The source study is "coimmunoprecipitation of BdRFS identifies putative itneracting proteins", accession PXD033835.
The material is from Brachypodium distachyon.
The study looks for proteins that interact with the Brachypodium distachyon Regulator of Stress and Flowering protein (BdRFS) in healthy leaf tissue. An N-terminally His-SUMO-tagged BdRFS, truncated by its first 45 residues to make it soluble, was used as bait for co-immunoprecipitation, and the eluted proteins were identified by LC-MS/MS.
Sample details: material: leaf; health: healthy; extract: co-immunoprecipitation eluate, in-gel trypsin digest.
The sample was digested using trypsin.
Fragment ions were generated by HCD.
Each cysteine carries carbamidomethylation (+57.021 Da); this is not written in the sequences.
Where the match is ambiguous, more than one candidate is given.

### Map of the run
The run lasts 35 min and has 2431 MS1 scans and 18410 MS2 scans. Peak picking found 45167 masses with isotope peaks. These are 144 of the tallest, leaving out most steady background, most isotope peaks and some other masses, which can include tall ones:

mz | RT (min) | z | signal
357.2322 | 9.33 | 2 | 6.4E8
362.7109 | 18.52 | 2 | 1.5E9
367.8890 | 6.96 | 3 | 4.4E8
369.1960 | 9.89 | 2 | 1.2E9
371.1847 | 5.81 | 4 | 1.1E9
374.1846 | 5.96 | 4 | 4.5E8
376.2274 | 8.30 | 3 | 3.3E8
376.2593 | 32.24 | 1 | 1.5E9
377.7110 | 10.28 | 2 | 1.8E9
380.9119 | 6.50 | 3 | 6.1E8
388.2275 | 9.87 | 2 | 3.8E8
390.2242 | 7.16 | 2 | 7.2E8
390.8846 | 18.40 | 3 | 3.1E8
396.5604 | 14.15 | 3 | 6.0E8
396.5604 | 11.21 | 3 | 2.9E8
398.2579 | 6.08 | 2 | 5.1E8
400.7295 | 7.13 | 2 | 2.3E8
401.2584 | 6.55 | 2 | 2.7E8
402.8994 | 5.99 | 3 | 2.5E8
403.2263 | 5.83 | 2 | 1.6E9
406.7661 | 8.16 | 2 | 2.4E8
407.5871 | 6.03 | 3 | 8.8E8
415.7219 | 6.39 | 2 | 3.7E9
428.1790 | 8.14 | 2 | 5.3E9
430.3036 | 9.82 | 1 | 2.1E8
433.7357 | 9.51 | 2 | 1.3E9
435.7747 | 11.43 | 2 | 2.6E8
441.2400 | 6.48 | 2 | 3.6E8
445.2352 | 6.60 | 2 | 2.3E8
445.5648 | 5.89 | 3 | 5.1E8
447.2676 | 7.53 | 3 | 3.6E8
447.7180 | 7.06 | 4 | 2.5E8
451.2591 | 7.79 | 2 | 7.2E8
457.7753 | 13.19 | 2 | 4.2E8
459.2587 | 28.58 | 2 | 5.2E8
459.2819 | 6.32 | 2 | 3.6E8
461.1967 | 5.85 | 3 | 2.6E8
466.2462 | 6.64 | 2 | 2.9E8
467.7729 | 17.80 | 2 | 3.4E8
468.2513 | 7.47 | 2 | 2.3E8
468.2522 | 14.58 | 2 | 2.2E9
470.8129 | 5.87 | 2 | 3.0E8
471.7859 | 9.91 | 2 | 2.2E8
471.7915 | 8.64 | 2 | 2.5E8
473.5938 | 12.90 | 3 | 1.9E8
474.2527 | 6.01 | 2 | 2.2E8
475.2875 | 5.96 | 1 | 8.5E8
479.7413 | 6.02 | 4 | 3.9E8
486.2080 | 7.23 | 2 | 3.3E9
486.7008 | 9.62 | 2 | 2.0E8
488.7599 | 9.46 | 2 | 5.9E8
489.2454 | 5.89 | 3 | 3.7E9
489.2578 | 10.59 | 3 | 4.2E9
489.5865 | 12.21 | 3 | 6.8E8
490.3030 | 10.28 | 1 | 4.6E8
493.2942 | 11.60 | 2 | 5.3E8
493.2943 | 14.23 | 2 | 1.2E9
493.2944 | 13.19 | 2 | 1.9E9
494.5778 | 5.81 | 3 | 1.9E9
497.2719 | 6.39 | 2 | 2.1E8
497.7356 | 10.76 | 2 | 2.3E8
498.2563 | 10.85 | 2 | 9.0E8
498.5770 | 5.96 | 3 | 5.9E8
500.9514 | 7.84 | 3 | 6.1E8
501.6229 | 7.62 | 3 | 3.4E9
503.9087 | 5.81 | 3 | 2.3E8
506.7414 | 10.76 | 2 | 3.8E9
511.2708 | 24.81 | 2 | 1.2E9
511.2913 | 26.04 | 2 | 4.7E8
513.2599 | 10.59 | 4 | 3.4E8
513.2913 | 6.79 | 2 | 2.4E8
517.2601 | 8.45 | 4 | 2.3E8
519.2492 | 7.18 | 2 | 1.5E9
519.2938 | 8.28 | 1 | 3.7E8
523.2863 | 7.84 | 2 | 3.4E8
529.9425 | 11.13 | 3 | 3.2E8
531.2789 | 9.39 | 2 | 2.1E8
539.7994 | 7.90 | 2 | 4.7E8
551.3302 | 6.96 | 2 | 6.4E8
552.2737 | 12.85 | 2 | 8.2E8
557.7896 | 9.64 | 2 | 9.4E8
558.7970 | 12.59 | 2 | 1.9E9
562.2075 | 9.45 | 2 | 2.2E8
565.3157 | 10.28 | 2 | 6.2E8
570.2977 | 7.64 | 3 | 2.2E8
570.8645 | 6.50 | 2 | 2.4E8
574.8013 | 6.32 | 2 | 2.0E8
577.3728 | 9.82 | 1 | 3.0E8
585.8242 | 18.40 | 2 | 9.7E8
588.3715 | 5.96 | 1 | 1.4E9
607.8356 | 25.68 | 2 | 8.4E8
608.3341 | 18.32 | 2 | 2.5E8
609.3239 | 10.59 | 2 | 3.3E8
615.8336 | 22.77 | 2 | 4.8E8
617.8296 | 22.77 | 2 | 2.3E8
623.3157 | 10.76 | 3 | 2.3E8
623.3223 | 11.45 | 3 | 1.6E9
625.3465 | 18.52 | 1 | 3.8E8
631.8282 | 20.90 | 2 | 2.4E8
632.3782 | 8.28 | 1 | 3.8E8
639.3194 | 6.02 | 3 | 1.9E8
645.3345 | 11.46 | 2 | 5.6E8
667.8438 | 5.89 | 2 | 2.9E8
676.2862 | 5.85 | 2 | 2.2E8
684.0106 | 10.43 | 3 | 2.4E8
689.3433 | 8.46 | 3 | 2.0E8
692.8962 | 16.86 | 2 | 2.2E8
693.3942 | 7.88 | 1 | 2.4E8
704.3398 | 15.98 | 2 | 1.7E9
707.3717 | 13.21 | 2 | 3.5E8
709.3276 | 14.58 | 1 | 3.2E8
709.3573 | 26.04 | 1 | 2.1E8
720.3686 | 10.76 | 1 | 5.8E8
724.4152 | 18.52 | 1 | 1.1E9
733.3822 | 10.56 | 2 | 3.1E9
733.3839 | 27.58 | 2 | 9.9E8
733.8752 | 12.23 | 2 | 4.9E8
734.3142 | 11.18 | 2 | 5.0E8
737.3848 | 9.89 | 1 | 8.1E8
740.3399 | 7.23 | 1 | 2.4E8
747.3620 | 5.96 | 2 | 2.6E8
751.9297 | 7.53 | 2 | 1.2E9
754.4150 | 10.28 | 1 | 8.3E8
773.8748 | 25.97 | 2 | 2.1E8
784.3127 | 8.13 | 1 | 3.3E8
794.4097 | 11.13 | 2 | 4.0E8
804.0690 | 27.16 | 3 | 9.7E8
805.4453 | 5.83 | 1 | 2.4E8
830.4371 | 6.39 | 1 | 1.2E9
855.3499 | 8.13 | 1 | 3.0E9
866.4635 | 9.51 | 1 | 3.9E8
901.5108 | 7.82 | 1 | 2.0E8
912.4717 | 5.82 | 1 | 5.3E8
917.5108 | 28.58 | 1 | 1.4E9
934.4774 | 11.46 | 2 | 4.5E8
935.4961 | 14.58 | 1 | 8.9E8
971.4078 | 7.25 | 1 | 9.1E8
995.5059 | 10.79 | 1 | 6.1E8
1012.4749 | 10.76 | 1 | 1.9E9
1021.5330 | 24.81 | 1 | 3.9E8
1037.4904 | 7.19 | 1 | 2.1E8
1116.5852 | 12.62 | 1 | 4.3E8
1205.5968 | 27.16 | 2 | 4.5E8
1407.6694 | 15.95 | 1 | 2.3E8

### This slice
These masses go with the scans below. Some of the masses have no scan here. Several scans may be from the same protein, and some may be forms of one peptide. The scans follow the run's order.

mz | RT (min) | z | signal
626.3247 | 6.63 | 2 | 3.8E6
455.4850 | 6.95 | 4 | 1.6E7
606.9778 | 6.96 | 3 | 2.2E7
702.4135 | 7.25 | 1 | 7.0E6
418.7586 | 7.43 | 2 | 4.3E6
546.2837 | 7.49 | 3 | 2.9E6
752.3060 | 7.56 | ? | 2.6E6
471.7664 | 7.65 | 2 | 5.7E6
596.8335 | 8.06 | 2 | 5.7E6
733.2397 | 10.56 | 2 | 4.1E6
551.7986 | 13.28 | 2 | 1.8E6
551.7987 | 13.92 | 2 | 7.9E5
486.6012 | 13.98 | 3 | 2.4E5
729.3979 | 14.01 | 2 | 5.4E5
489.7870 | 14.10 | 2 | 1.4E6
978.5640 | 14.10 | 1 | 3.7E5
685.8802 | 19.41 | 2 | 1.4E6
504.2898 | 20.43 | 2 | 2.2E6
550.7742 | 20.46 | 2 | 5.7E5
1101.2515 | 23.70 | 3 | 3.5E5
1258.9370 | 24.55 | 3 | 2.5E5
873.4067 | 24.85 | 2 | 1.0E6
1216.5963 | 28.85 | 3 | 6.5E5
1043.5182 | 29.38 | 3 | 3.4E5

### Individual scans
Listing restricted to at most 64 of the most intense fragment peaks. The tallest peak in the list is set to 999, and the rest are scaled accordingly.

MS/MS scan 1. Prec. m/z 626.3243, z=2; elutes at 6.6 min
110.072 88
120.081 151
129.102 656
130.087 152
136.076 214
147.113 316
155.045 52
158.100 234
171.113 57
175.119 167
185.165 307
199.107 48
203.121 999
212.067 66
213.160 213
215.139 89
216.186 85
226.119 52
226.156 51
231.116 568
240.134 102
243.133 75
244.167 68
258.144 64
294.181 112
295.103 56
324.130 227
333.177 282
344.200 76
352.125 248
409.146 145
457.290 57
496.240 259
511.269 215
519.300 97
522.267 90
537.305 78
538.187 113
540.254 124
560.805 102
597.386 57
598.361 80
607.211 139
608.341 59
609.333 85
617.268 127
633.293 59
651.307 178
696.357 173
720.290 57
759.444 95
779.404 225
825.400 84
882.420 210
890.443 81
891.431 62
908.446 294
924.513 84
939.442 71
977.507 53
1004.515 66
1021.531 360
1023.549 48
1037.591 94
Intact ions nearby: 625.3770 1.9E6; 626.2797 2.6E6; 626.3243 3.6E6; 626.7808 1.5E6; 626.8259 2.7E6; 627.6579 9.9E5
Shortlist:
* MVIEKENNFK [very strong]
Labelled peaks: 120.081 [F immonium], 129.102 [y1-H2O], 130.087 [y1-NH3], 147.113 [y1], 185.165 [int(VI-CO)], 203.121 [a2], 213.160 [int(VI)], 215.139 [int(IE-CO)], 231.116 [b2], 240.134 [int(EK-H2O)], 243.133 [int(IE)], 258.144 [int(EK)], 294.181 [y2], 344.200 [b3], 511.269 [y8++], 522.267 [y4], 560.805 [y9++], 633.293 [y5-H2O], 651.307 [y5], 779.404 [y6], 890.443 [y7-H2O], 908.446 [y7], 1021.531 [y8]

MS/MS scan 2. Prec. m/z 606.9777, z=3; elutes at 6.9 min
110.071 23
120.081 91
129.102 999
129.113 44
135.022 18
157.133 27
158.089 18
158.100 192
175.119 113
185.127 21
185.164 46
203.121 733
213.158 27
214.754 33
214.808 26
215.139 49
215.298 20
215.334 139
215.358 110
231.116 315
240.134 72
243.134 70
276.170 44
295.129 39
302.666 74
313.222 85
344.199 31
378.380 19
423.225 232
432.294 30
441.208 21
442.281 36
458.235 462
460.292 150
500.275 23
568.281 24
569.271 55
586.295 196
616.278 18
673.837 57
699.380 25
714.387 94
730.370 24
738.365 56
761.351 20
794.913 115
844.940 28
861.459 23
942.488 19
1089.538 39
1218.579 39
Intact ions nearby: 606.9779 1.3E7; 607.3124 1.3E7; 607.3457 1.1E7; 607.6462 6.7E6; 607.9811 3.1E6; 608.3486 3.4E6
Relative to scan 1, the neutral mass is about 567.28 Da heavier. Shared peaks include that scan's b2 and b3. Shifted by that mass, divided by the ion's charge: that scan's y1 to 714.387 (y6 here), y2 to 861.459 (y7 here), y4 to 1089.538 (y9 here), y5 to 1218.579 (y10 here), y8++ to 794.913 (y13++ here).
Shortlist:
* MVIEKENNFKQPGER [very strong]
Labelled peaks: 120.081 [F immonium], 129.113 [R immonium], 175.119 [y1], 185.164 [int(VI-CO)], 203.121 [a2], 213.158 [int(VI)], 215.139 [int(IE-CO)], 231.116 [b2], 243.134 [int(IE)], 276.170 [int(FK)], 344.199 [b3], 441.208 [y4-NH3], 458.235 [y4], 568.281 [y5-H2O], 569.271 [y5-NH3], 586.295 [y5], 673.837 [y11++], 714.387 [y6], 730.370 [b6], 738.365 [y12++], 794.913 [y13++], 861.459 [y7], 1089.538 [y9], 1218.579 [y10]

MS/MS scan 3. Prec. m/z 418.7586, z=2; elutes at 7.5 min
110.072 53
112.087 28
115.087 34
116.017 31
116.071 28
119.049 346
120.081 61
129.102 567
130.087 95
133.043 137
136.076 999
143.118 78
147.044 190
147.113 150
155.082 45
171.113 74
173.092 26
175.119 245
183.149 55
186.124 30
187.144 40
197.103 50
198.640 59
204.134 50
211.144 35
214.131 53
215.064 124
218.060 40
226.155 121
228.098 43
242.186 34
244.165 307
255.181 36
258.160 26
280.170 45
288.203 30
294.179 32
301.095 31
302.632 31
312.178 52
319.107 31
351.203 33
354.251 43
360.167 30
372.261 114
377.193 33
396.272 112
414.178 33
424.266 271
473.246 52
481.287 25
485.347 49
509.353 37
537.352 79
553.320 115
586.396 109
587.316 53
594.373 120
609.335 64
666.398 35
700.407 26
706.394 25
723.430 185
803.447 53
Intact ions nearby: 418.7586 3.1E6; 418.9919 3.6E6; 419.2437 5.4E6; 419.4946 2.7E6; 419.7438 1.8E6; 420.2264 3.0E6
Shortlist:
* IGLQLHR [weak]
* LGLFMKK [very weak]
Labelled peaks (best match): 110.072 [H immonium], 112.087 [R-NH3 immonium], 143.118 [a2], 171.113 [b2], 175.119 [y1], 312.178 [y2], 553.320 [y4], 666.398 [y5], 706.394 [y6-NH3], 723.430 [y6]

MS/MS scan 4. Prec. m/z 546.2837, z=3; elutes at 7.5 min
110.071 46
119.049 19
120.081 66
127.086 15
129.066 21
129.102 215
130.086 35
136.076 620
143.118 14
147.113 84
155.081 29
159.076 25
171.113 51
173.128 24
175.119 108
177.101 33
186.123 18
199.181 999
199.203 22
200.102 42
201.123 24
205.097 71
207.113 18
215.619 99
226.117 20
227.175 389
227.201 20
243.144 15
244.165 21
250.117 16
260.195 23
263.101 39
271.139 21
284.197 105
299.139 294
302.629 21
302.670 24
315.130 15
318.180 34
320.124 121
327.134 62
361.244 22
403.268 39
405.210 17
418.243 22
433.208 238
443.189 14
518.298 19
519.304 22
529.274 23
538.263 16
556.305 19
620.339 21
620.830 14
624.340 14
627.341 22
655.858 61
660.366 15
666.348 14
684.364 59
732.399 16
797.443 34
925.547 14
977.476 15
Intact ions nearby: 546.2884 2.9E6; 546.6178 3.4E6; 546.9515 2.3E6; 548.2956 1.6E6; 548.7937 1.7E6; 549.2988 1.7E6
Shortlist:
* YYAGAADKIHGETLK [very strong]
Labelled peaks: 110.071 [H immonium], 129.102 [y1-H2O], 130.086 [y1-NH3], 136.076 [Y immonium], 147.113 [y1], 200.102 [int(AGA)], 260.195 [y2], 271.139 [int(AGAA)], 299.139 [a2], 315.130 [int(GAAD)], 327.134 [b2], 361.244 [y3], 556.305 [y10++], 620.339 [y12++], 655.858 [y13++], 666.348 [y6-H2O], 684.364 [y6], 797.443 [y7], 925.547 [y8]

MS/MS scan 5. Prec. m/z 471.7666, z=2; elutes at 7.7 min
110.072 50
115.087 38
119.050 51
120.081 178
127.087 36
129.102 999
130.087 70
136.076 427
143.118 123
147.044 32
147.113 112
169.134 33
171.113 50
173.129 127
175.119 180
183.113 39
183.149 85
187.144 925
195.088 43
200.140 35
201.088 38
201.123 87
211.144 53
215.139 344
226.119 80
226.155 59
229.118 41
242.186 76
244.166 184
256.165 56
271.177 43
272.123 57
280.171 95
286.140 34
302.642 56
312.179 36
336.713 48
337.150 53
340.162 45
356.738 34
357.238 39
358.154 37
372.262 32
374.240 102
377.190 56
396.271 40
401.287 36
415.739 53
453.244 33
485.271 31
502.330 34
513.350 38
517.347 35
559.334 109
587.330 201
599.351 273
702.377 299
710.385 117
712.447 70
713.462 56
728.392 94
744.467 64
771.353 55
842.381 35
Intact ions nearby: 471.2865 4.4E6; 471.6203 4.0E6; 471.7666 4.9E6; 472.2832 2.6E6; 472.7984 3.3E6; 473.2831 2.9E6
Shortlist:
* TLEPQNLK [moderate]
Labelled peaks: 129.102 [y1-H2O], 130.087 [y1-NH3], 147.113 [y1], 187.144 [a2], 215.139 [b2], 242.186 [y2-H2O], 340.162 [int(PQN)], 374.240 [y3], 453.244 [int(PQNL)], 485.271 [y4-NH3], 599.351 [y5], 710.385 [y6-H2O], 728.392 [y6]

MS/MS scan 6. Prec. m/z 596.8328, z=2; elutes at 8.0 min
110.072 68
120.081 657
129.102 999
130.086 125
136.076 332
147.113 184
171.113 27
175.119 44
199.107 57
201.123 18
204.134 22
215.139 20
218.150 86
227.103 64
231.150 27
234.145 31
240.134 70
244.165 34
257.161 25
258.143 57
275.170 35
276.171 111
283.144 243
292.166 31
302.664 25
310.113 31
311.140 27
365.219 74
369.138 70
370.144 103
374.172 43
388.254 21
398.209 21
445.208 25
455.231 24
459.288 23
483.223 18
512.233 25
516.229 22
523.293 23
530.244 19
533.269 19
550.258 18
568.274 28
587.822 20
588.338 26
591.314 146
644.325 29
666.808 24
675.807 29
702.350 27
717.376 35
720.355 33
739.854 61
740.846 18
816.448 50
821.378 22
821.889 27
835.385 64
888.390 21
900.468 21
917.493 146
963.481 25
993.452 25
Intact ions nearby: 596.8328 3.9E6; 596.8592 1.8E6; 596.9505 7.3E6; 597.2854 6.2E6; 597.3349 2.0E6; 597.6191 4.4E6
Shortlist:
* FKTVEEAIQK [very strong]
Labelled peaks: 120.081 [F immonium], 129.102 [y1-H2O], 130.086 [y1-NH3], 147.113 [y1], 257.161 [y2-H2O], 258.143 [y2-NH3], 275.170 [y2], 276.171 [b2], 388.254 [y3], 459.288 [y4], 523.293 [y9++], 587.822 [precursor-H2O++], 588.338 [y5], 717.376 [y6], 816.448 [y7], 900.468 [b8-H2O], 917.493 [y8]
Looks chimeric with: FYKEEEKNEPEFAK/3 at m/z 596.62, with 218.150 [y2], 311.140 [b2], 365.219 [y3], 568.274 [b4], 591.314 [y5], 720.355 [y6]

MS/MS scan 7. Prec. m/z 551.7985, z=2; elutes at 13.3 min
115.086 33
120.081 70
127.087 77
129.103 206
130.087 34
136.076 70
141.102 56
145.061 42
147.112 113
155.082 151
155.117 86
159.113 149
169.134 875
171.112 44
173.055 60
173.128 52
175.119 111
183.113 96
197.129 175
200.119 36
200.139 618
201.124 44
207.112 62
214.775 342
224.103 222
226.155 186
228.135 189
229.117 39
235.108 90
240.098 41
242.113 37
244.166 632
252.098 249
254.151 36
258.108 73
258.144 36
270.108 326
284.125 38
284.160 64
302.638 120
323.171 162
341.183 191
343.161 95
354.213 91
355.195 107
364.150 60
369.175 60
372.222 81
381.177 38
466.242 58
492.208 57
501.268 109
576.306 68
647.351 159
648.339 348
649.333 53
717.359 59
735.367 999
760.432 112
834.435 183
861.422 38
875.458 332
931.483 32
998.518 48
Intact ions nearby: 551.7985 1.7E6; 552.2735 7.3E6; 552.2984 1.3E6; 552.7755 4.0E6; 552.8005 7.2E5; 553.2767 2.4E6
Shortlist:
* NIDIANTVSR [very strong]
Labelled peaks: 175.119 [y1], 200.139 [a2], 228.135 [b2], 343.161 [b3], 576.306 [y5], 647.351 [y6], 760.432 [y7], 875.458 [y8]
Looks chimeric with: DGPVSFEQPK/2 at m/z 552.27, with 147.112 [y1], 173.055 [b2], 244.166 [y2], 270.108 [b3], 369.175 [b4], 372.222 [y3], 501.268 [y4], 648.339 [y5], 735.367 [y6], 834.435 [y7], 931.483 [y8]

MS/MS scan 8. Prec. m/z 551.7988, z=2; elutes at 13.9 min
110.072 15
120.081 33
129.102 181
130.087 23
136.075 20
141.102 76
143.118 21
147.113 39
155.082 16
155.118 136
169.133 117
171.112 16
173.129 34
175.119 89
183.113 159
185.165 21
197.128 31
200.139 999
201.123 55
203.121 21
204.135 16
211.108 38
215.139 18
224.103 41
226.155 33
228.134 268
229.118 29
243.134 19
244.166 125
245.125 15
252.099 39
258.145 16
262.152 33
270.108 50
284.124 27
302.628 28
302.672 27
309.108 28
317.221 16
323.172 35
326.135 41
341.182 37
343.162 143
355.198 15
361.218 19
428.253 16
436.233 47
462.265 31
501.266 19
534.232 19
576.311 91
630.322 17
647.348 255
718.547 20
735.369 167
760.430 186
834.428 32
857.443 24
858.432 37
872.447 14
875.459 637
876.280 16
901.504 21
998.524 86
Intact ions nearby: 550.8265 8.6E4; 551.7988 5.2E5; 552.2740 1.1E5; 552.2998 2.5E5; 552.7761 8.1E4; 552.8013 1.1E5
The same precursor as scan 7. Shared peaks include scan 7's b2, b3, y1, y5, y6, y7 and y8.
Shortlist:
* NIDIANTVSR [very strong]
Labelled peaks: 173.129 [int(TV-CO)], 175.119 [y1], 183.113 [int(TV-H2O)], 200.139 [a2], 201.123 [int(TV)], 211.108 [b2-NH3], 228.134 [b2], 229.118 [int(ID)], 245.125 [y2-NH3], 262.152 [y2], 326.135 [b3-NH3], 343.162 [b3], 361.218 [y3], 462.265 [y4], 576.311 [y5], 630.322 [y6-NH3], 647.348 [y6], 760.430 [y7], 857.443 [y8-H2O], 858.432 [y8-NH3], 875.459 [y8]

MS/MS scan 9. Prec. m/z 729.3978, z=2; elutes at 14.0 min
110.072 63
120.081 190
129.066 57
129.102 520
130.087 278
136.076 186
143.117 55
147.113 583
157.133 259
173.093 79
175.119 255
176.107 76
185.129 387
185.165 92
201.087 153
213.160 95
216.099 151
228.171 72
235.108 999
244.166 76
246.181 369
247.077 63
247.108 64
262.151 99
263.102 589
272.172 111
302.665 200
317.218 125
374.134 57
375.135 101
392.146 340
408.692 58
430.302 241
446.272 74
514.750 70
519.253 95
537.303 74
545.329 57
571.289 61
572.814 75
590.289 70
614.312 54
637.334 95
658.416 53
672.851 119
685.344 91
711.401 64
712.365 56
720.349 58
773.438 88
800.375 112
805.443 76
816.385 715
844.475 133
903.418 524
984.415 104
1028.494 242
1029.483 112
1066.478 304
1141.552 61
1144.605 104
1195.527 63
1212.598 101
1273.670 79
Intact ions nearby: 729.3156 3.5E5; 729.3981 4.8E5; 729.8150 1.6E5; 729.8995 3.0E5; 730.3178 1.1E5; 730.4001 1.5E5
Shortlist:
* IAEGDKADIDLAVK [very strong]
Labelled peaks: 129.102 [y1-H2O], 130.087 [y1-NH3], 147.113 [y1], 157.133 [a2], 185.129 [b2], 228.171 [y2-H2O], 246.181 [y2], 317.218 [y3], 430.302 [y4], 514.750 [b10++], 545.329 [y5], 571.289 [b11++], 572.814 [y11++], 614.312 [b6], 637.334 [y12++], 658.416 [y6], 672.851 [y13++], 685.344 [b7], 773.438 [y7], 800.375 [b8], 844.475 [y8], 1028.494 [b10], 1144.605 [y11], 1212.598 [b12], 1273.670 [y12]
Looks chimeric with: DFEYSPEAQESR/2 at m/z 729.32, with 175.119 [y1], 262.151 [y2], 263.102 [b2], 392.146 [b3], 519.253 [y4], 590.289 [y5], 816.385 [y7], 903.418 [y8], 1066.478 [y9], 1195.527 [y10]

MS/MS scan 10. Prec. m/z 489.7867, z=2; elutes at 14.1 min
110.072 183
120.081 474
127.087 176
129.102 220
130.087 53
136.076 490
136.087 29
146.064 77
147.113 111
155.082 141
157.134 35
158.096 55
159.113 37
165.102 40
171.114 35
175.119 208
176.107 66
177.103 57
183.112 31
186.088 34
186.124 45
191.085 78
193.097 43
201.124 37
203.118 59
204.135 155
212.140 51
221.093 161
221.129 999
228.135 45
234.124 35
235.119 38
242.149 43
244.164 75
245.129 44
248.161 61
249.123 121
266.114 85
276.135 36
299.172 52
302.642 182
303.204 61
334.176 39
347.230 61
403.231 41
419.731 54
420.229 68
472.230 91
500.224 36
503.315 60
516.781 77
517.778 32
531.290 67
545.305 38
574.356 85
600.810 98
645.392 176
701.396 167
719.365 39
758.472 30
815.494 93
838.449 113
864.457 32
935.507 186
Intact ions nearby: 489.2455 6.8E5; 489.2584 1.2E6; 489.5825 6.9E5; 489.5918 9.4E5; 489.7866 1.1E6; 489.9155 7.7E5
Shortlist:
* YGLAAGVVTK [very strong]
Labelled peaks: 129.102 [y1-H2O], 130.087 [y1-NH3], 136.076 [Y immonium], 147.113 [y1], 193.097 [a2], 221.093 [b2], 228.135 [int(AGV)], 242.149 [int(GLA)], 248.161 [y2], 299.172 [int(AAGV)], 334.176 [b3], 347.230 [y3], 503.315 [y5], 574.356 [y6], 645.392 [y7], 758.472 [y8], 815.494 [y9]
Looks chimeric with: TFQGPPHGIQVER/3 at m/z 489.26, with 175.119 [y1], 249.123 [b2], 403.231 [y3], 531.290 [y4], 701.396 [y6], 838.449 [y7], 935.507 [y8]

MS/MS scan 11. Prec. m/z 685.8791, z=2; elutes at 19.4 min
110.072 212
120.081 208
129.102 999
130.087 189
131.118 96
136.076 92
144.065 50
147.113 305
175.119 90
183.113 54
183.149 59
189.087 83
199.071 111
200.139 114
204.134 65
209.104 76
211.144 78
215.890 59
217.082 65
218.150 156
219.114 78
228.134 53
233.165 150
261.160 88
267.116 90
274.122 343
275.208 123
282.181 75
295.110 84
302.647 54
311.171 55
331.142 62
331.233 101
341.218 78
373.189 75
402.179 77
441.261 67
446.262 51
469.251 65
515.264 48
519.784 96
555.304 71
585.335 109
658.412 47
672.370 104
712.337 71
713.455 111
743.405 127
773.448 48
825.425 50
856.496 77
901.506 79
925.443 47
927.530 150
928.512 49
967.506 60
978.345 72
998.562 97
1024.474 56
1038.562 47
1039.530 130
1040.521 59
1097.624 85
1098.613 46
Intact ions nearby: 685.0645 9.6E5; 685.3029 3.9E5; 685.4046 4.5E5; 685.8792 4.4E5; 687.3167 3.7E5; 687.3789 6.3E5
Shortlist:
* ICVAALASPNAVGK [very strong]
Labelled peaks: 129.102 [y1-H2O], 130.087 [y1-NH3], 147.113 [y1], 204.134 [y2], 228.134 [int(AVG)], 274.122 [b2], 331.142 [int(CVA)], 373.189 [b3], 402.179 [int(CVAA)], 515.264 [b5], 585.335 [y6], 672.370 [y7], 743.405 [y8], 856.496 [y9], 927.530 [y10], 998.562 [y11], 1097.624 [y12]

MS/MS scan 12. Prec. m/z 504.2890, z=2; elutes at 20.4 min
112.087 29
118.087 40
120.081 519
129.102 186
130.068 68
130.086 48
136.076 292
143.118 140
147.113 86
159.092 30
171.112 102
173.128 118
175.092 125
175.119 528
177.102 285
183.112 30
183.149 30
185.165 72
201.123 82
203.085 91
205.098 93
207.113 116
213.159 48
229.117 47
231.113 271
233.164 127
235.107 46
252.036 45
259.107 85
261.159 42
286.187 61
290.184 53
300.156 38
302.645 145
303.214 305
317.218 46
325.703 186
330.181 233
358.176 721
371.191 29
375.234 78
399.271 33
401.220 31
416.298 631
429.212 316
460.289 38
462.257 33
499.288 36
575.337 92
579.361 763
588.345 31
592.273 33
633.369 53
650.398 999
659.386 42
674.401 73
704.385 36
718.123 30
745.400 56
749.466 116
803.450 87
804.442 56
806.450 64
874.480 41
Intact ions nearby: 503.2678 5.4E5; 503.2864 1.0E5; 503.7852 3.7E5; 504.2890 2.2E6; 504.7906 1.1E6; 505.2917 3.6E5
Shortlist:
* (pyro)-QFVAYIKR [very strong]
Labelled peaks: 112.087 [R-NH3 immonium], 120.081 [F immonium], 136.076 [Y immonium], 143.118 [int(VA-CO)], 171.112 [int(VA)], 175.119 [y1], 207.113 [int(AY-CO)], 231.113 [a2], 235.107 [int(AY)], 259.107 [b2], 286.187 [y2-NH3], 290.184 [y4++], 303.214 [y2], 325.703 [y5++], 330.181 [a3], 358.176 [b3], 375.234 [y6++], 399.271 [y3-NH3], 401.220 [a4], 416.298 [y3], 429.212 [b4], 579.361 [y4], 592.273 [b5], 633.369 [y5-NH3], 650.398 [y5], 749.466 [y6]

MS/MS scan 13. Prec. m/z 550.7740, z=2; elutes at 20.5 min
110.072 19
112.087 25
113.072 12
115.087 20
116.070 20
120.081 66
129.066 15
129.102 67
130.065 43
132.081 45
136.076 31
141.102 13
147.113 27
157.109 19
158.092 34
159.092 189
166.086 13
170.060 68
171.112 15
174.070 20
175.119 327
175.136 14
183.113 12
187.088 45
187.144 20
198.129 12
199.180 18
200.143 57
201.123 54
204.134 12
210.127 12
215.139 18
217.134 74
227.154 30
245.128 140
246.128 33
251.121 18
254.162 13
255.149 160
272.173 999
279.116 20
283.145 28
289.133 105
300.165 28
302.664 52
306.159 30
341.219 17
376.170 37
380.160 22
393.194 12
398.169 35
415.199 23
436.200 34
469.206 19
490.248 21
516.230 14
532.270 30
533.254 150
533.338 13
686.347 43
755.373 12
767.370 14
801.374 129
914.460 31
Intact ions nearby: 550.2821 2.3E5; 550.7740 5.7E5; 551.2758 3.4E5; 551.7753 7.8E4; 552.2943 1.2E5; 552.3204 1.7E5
Shortlist:
* WIDALS(fo)DPR [strong]
Labelled peaks: 112.087 [R-NH3 immonium], 157.109 [y1-H2O], 158.092 [y1-NH3], 159.092 [W immonium], 175.119 [y1], 254.162 [y2-H2O], 255.149 [y2-NH3], 272.173 [y2], 415.199 [b3], 686.347 [y6], 801.374 [y7], 914.460 [y8]

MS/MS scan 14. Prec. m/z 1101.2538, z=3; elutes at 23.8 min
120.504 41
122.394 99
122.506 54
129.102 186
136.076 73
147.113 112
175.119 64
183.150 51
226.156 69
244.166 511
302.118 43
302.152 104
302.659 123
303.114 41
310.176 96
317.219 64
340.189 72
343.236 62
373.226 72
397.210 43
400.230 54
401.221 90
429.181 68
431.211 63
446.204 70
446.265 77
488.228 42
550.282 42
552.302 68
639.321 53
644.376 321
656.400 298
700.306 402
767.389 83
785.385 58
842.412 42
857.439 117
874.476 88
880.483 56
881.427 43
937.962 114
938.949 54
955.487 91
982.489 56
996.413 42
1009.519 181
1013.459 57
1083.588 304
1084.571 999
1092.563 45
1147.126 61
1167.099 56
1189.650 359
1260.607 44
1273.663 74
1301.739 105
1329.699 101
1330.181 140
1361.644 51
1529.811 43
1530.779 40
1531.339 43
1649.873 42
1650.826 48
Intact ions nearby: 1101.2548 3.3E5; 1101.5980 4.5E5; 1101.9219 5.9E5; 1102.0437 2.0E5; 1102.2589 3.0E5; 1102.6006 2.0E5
Shortlist: none found

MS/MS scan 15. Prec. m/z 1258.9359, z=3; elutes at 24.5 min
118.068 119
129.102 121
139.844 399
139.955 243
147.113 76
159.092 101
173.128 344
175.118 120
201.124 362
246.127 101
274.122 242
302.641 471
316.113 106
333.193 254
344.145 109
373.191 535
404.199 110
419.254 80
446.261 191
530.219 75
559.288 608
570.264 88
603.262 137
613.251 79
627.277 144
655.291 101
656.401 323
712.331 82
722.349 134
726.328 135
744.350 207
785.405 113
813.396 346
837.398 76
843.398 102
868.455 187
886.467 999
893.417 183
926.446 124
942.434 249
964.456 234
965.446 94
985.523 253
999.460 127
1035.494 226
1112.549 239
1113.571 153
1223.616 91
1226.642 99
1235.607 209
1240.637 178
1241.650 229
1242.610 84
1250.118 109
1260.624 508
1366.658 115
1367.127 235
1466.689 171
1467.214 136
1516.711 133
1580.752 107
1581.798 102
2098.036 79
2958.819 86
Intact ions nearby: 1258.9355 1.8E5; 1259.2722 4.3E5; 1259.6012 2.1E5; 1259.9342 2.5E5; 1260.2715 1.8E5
Shortlist:
* SLLDDEAVTVGGTNHSHATKDLYDSIAAGNYPEWK [strong]
Labelled peaks: 129.102 [y1-H2O], 147.113 [y1], 159.092 [W immonium], 173.128 [a2], 201.124 [b2], 316.113 [int(DEA)], 333.193 [y2], 344.145 [int(LDD)], 559.288 [y4], 655.291 [b6-H2O], 722.349 [y5], 726.328 [b7-H2O], 744.350 [b7], 893.417 [y7], 926.446 [b9-H2O], 964.456 [y8], 1035.494 [y9], 1235.607 [y11], 1466.689 [y27++]

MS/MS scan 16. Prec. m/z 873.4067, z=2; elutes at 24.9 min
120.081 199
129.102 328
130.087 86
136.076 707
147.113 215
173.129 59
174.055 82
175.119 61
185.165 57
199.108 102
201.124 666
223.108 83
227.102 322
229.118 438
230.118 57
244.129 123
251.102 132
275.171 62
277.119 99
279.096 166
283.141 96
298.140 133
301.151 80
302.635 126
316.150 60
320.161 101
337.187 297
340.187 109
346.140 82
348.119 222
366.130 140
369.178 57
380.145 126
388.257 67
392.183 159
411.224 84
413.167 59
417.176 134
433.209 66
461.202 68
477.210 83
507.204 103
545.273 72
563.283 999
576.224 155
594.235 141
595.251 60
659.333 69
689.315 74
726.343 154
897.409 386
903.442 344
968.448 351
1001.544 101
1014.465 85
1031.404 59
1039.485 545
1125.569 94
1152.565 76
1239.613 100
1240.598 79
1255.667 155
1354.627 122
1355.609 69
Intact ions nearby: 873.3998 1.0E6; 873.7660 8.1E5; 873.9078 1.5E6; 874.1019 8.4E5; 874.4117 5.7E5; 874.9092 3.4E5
Shortlist:
* DLYDSIAAGNYPEW(kyn)K [strong]
Labelled peaks: 129.102 [y1-H2O], 130.087 [y1-NH3], 136.076 [Y immonium], 147.113 [y1], 199.108 [int(PE-CO)], 201.124 [a2], 227.102 [int(PE)], 229.118 [b2], 251.102 [int(YD-CO)], 279.096 [int(YD)], 298.140 [int(DSI-H2O)], 316.150 [int(DSI)], 320.161 [y2-NH3], 337.187 [y2], 348.119 [int(YDS-H2O)], 366.130 [int(YDS)], 392.183 [b3], 417.176 [int(PEW(kyn))], 507.204 [b4], 545.273 [y4-H2O], 563.283 [y4], 576.224 [b5-H2O], 594.235 [b5], 689.315 [b6-H2O], 726.343 [y5], 897.409 [y7], 968.448 [y8], 1039.485 [y9], 1152.565 [y10], 1354.627 [y12]

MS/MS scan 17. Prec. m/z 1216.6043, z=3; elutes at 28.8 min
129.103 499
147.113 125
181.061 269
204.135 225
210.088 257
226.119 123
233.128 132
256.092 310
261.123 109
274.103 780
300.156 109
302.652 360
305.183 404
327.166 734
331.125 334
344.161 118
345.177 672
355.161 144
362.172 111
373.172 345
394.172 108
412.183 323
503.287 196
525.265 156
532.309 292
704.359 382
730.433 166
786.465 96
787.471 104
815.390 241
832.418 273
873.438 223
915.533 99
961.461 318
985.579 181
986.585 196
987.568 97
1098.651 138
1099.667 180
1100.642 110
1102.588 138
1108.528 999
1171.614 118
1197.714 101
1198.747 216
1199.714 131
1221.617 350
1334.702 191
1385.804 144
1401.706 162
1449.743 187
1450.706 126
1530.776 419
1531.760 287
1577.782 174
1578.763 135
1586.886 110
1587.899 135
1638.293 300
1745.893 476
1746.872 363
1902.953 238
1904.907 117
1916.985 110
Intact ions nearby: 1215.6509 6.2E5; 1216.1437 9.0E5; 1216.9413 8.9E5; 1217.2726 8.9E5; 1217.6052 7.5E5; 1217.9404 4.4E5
Shortlist:
* ESGVPYTIVRPCALTEEPAGADLIFEQGDNITGK [strong]
Labelled peaks: 129.103 [y1-H2O], 147.113 [y1], 204.135 [y2], 226.119 [int(PAG)], 233.128 [int(PY-CO)], 256.092 [b3-H2O], 261.123 [int(PY)], 274.103 [b3], 300.156 [int(ADL)], 305.183 [y3], 344.161 [int(PYT-H2O)], 345.177 [a4], 355.161 [b4-H2O], 362.172 [int(PYT)], 373.172 [b4], 412.183 [int(PAGAD)], 503.287 [int(LIFE)], 525.265 [int(PAGADL)], 532.309 [y5], 704.359 [y7], 815.390 [y8-NH3], 832.418 [y8], 873.438 [y17++], 961.461 [y9], 1102.588 [b10], 1108.528 [y10], 1221.617 [y11], 1334.702 [y12], 1449.743 [y13], 1577.782 [y15], 1745.893 [y17], 1902.953 [b17]

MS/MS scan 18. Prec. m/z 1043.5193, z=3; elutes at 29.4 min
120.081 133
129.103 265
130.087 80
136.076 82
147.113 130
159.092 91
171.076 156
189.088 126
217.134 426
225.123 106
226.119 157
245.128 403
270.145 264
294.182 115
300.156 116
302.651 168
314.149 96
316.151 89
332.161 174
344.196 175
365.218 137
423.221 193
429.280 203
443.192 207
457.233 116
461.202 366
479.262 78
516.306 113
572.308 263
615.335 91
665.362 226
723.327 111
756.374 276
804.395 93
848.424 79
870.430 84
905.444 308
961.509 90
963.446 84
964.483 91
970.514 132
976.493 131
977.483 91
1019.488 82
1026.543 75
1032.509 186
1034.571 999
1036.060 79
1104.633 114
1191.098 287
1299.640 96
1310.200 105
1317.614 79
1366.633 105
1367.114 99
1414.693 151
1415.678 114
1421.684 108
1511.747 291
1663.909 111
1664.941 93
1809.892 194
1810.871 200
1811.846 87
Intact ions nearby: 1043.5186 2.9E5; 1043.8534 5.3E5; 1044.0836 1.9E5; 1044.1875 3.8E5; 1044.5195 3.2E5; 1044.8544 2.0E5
Shortlist:
* STVPFSEPFVIDPSNPPPEKDYEVYFK [strong]
Labelled peaks: 120.081 [F immonium], 129.103 [y1-H2O], 130.087 [y1-NH3], 136.076 [Y immonium], 147.113 [y1], 171.076 [b2-H2O], 189.088 [b2], 270.145 [b3-H2O], 294.182 [y2], 314.149 [int(PFS-H2O)], 332.161 [int(PFS)], 344.196 [int(VPF)], 461.202 [int(PFSE)], 572.308 [int(PFVID)], 756.374 [y12++], 804.395 [y13-H2O++], 848.424 [y6], 905.444 [y15++], 963.446 [y7], 1019.488 [y17++], 1191.098 [y20++], 1299.640 [y10-H2O], 1317.614 [y10], 1414.693 [y11], 1511.747 [y12], 1809.892 [y15]

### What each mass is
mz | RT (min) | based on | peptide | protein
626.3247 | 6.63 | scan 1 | MVIEKENNFK | Catalase (I1HA44)
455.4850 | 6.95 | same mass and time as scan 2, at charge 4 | MVIEKENNFKQPGER | Catalase (I1HA44)
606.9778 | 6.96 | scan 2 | MVIEKENNFKQPGER | Catalase (I1HA44)
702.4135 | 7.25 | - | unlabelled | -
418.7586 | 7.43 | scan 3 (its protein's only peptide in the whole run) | IGLQLHR (uncertain) | phenylalanine--tRNA ligase (I1IHX5), if the peptide is right (rests on one peptide)
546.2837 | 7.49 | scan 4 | YYAGAADKIHGETLK | Aldehyde dehydrogenase 1 (I1HP11)
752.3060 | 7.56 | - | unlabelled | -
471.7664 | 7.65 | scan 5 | TLEPQNLK (uncertain) | Uncharacterized protein (I1IFU8), if the peptide is right
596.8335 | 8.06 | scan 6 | FKTVEEAIQK | Aldehyde dehydrogenase 1 (I1HP11)
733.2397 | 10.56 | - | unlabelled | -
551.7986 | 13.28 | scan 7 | NIDIANTVSR | Aldehyde dehydrogenase 1 (I1HP11)
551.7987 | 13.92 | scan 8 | NIDIANTVSR | Aldehyde dehydrogenase 1 (I1HP11)
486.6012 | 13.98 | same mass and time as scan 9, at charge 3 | IAEGDKADIDLAVK | Aldehyde dehydrogenase 1 (I1HP11)
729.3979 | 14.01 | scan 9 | IAEGDKADIDLAVK | Aldehyde dehydrogenase 1 (I1HP11)
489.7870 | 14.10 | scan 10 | YGLAAGVVTK | Aldehyde dehydrogenase 1 (I1HP11)
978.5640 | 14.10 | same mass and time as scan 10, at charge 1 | YGLAAGVVTK | Aldehyde dehydrogenase 1 (I1HP11)
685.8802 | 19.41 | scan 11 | ICVAALASPNAVGK | NAD(P)-binding domain-containing protein (I1HZ33)
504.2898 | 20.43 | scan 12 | (pyro)-QFVAYIKR | TCTP domain-containing protein (I1IJL0)
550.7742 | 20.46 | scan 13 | WIDALS(fo)DPR | Catalase (I1HA44)
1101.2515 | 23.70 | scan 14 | unlabelled | -
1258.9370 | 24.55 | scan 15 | SLLDDEAVTVGGTNHSHATKDLYDSIAAGNYPEWK | Catalase (I1HA44)
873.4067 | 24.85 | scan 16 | DLYDSIAAGNYPEW(kyn)K | Catalase (I1HA44)
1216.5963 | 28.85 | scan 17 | ESGVPYTIVRPCALTEEPAGADLIFEQGDNITGK | NAD(P)-binding domain-containing protein (I1HZ33)
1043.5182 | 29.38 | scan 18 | STVPFSEPFVIDPSNPPPEKDYEVYFK | NAD(P)-binding domain-containing protein (I1HZ33)

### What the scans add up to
- Scans 1, 2, 13, 15 and 16: 5 peptides of Catalase (LOC100826491, I1HA44). These scans cover residues 234-268, 420-434 and 450-458 of its 492 residues.
- Scans 4, 6, 7, 8, 9 and 10: 5 peptides of Aldehyde dehydrogenase 1 (LOC100832146, I1HP11). These scans cover residues 51-64, 130-144, 409-418 and 424-443 of its 500 residues.
- Scans 11, 17 and 18: 3 peptides of NAD(P)-binding domain-containing protein (LOC100826457, I1HZ33). These scans cover residues 487-520, 529-542 and 548-574 of its 593 residues.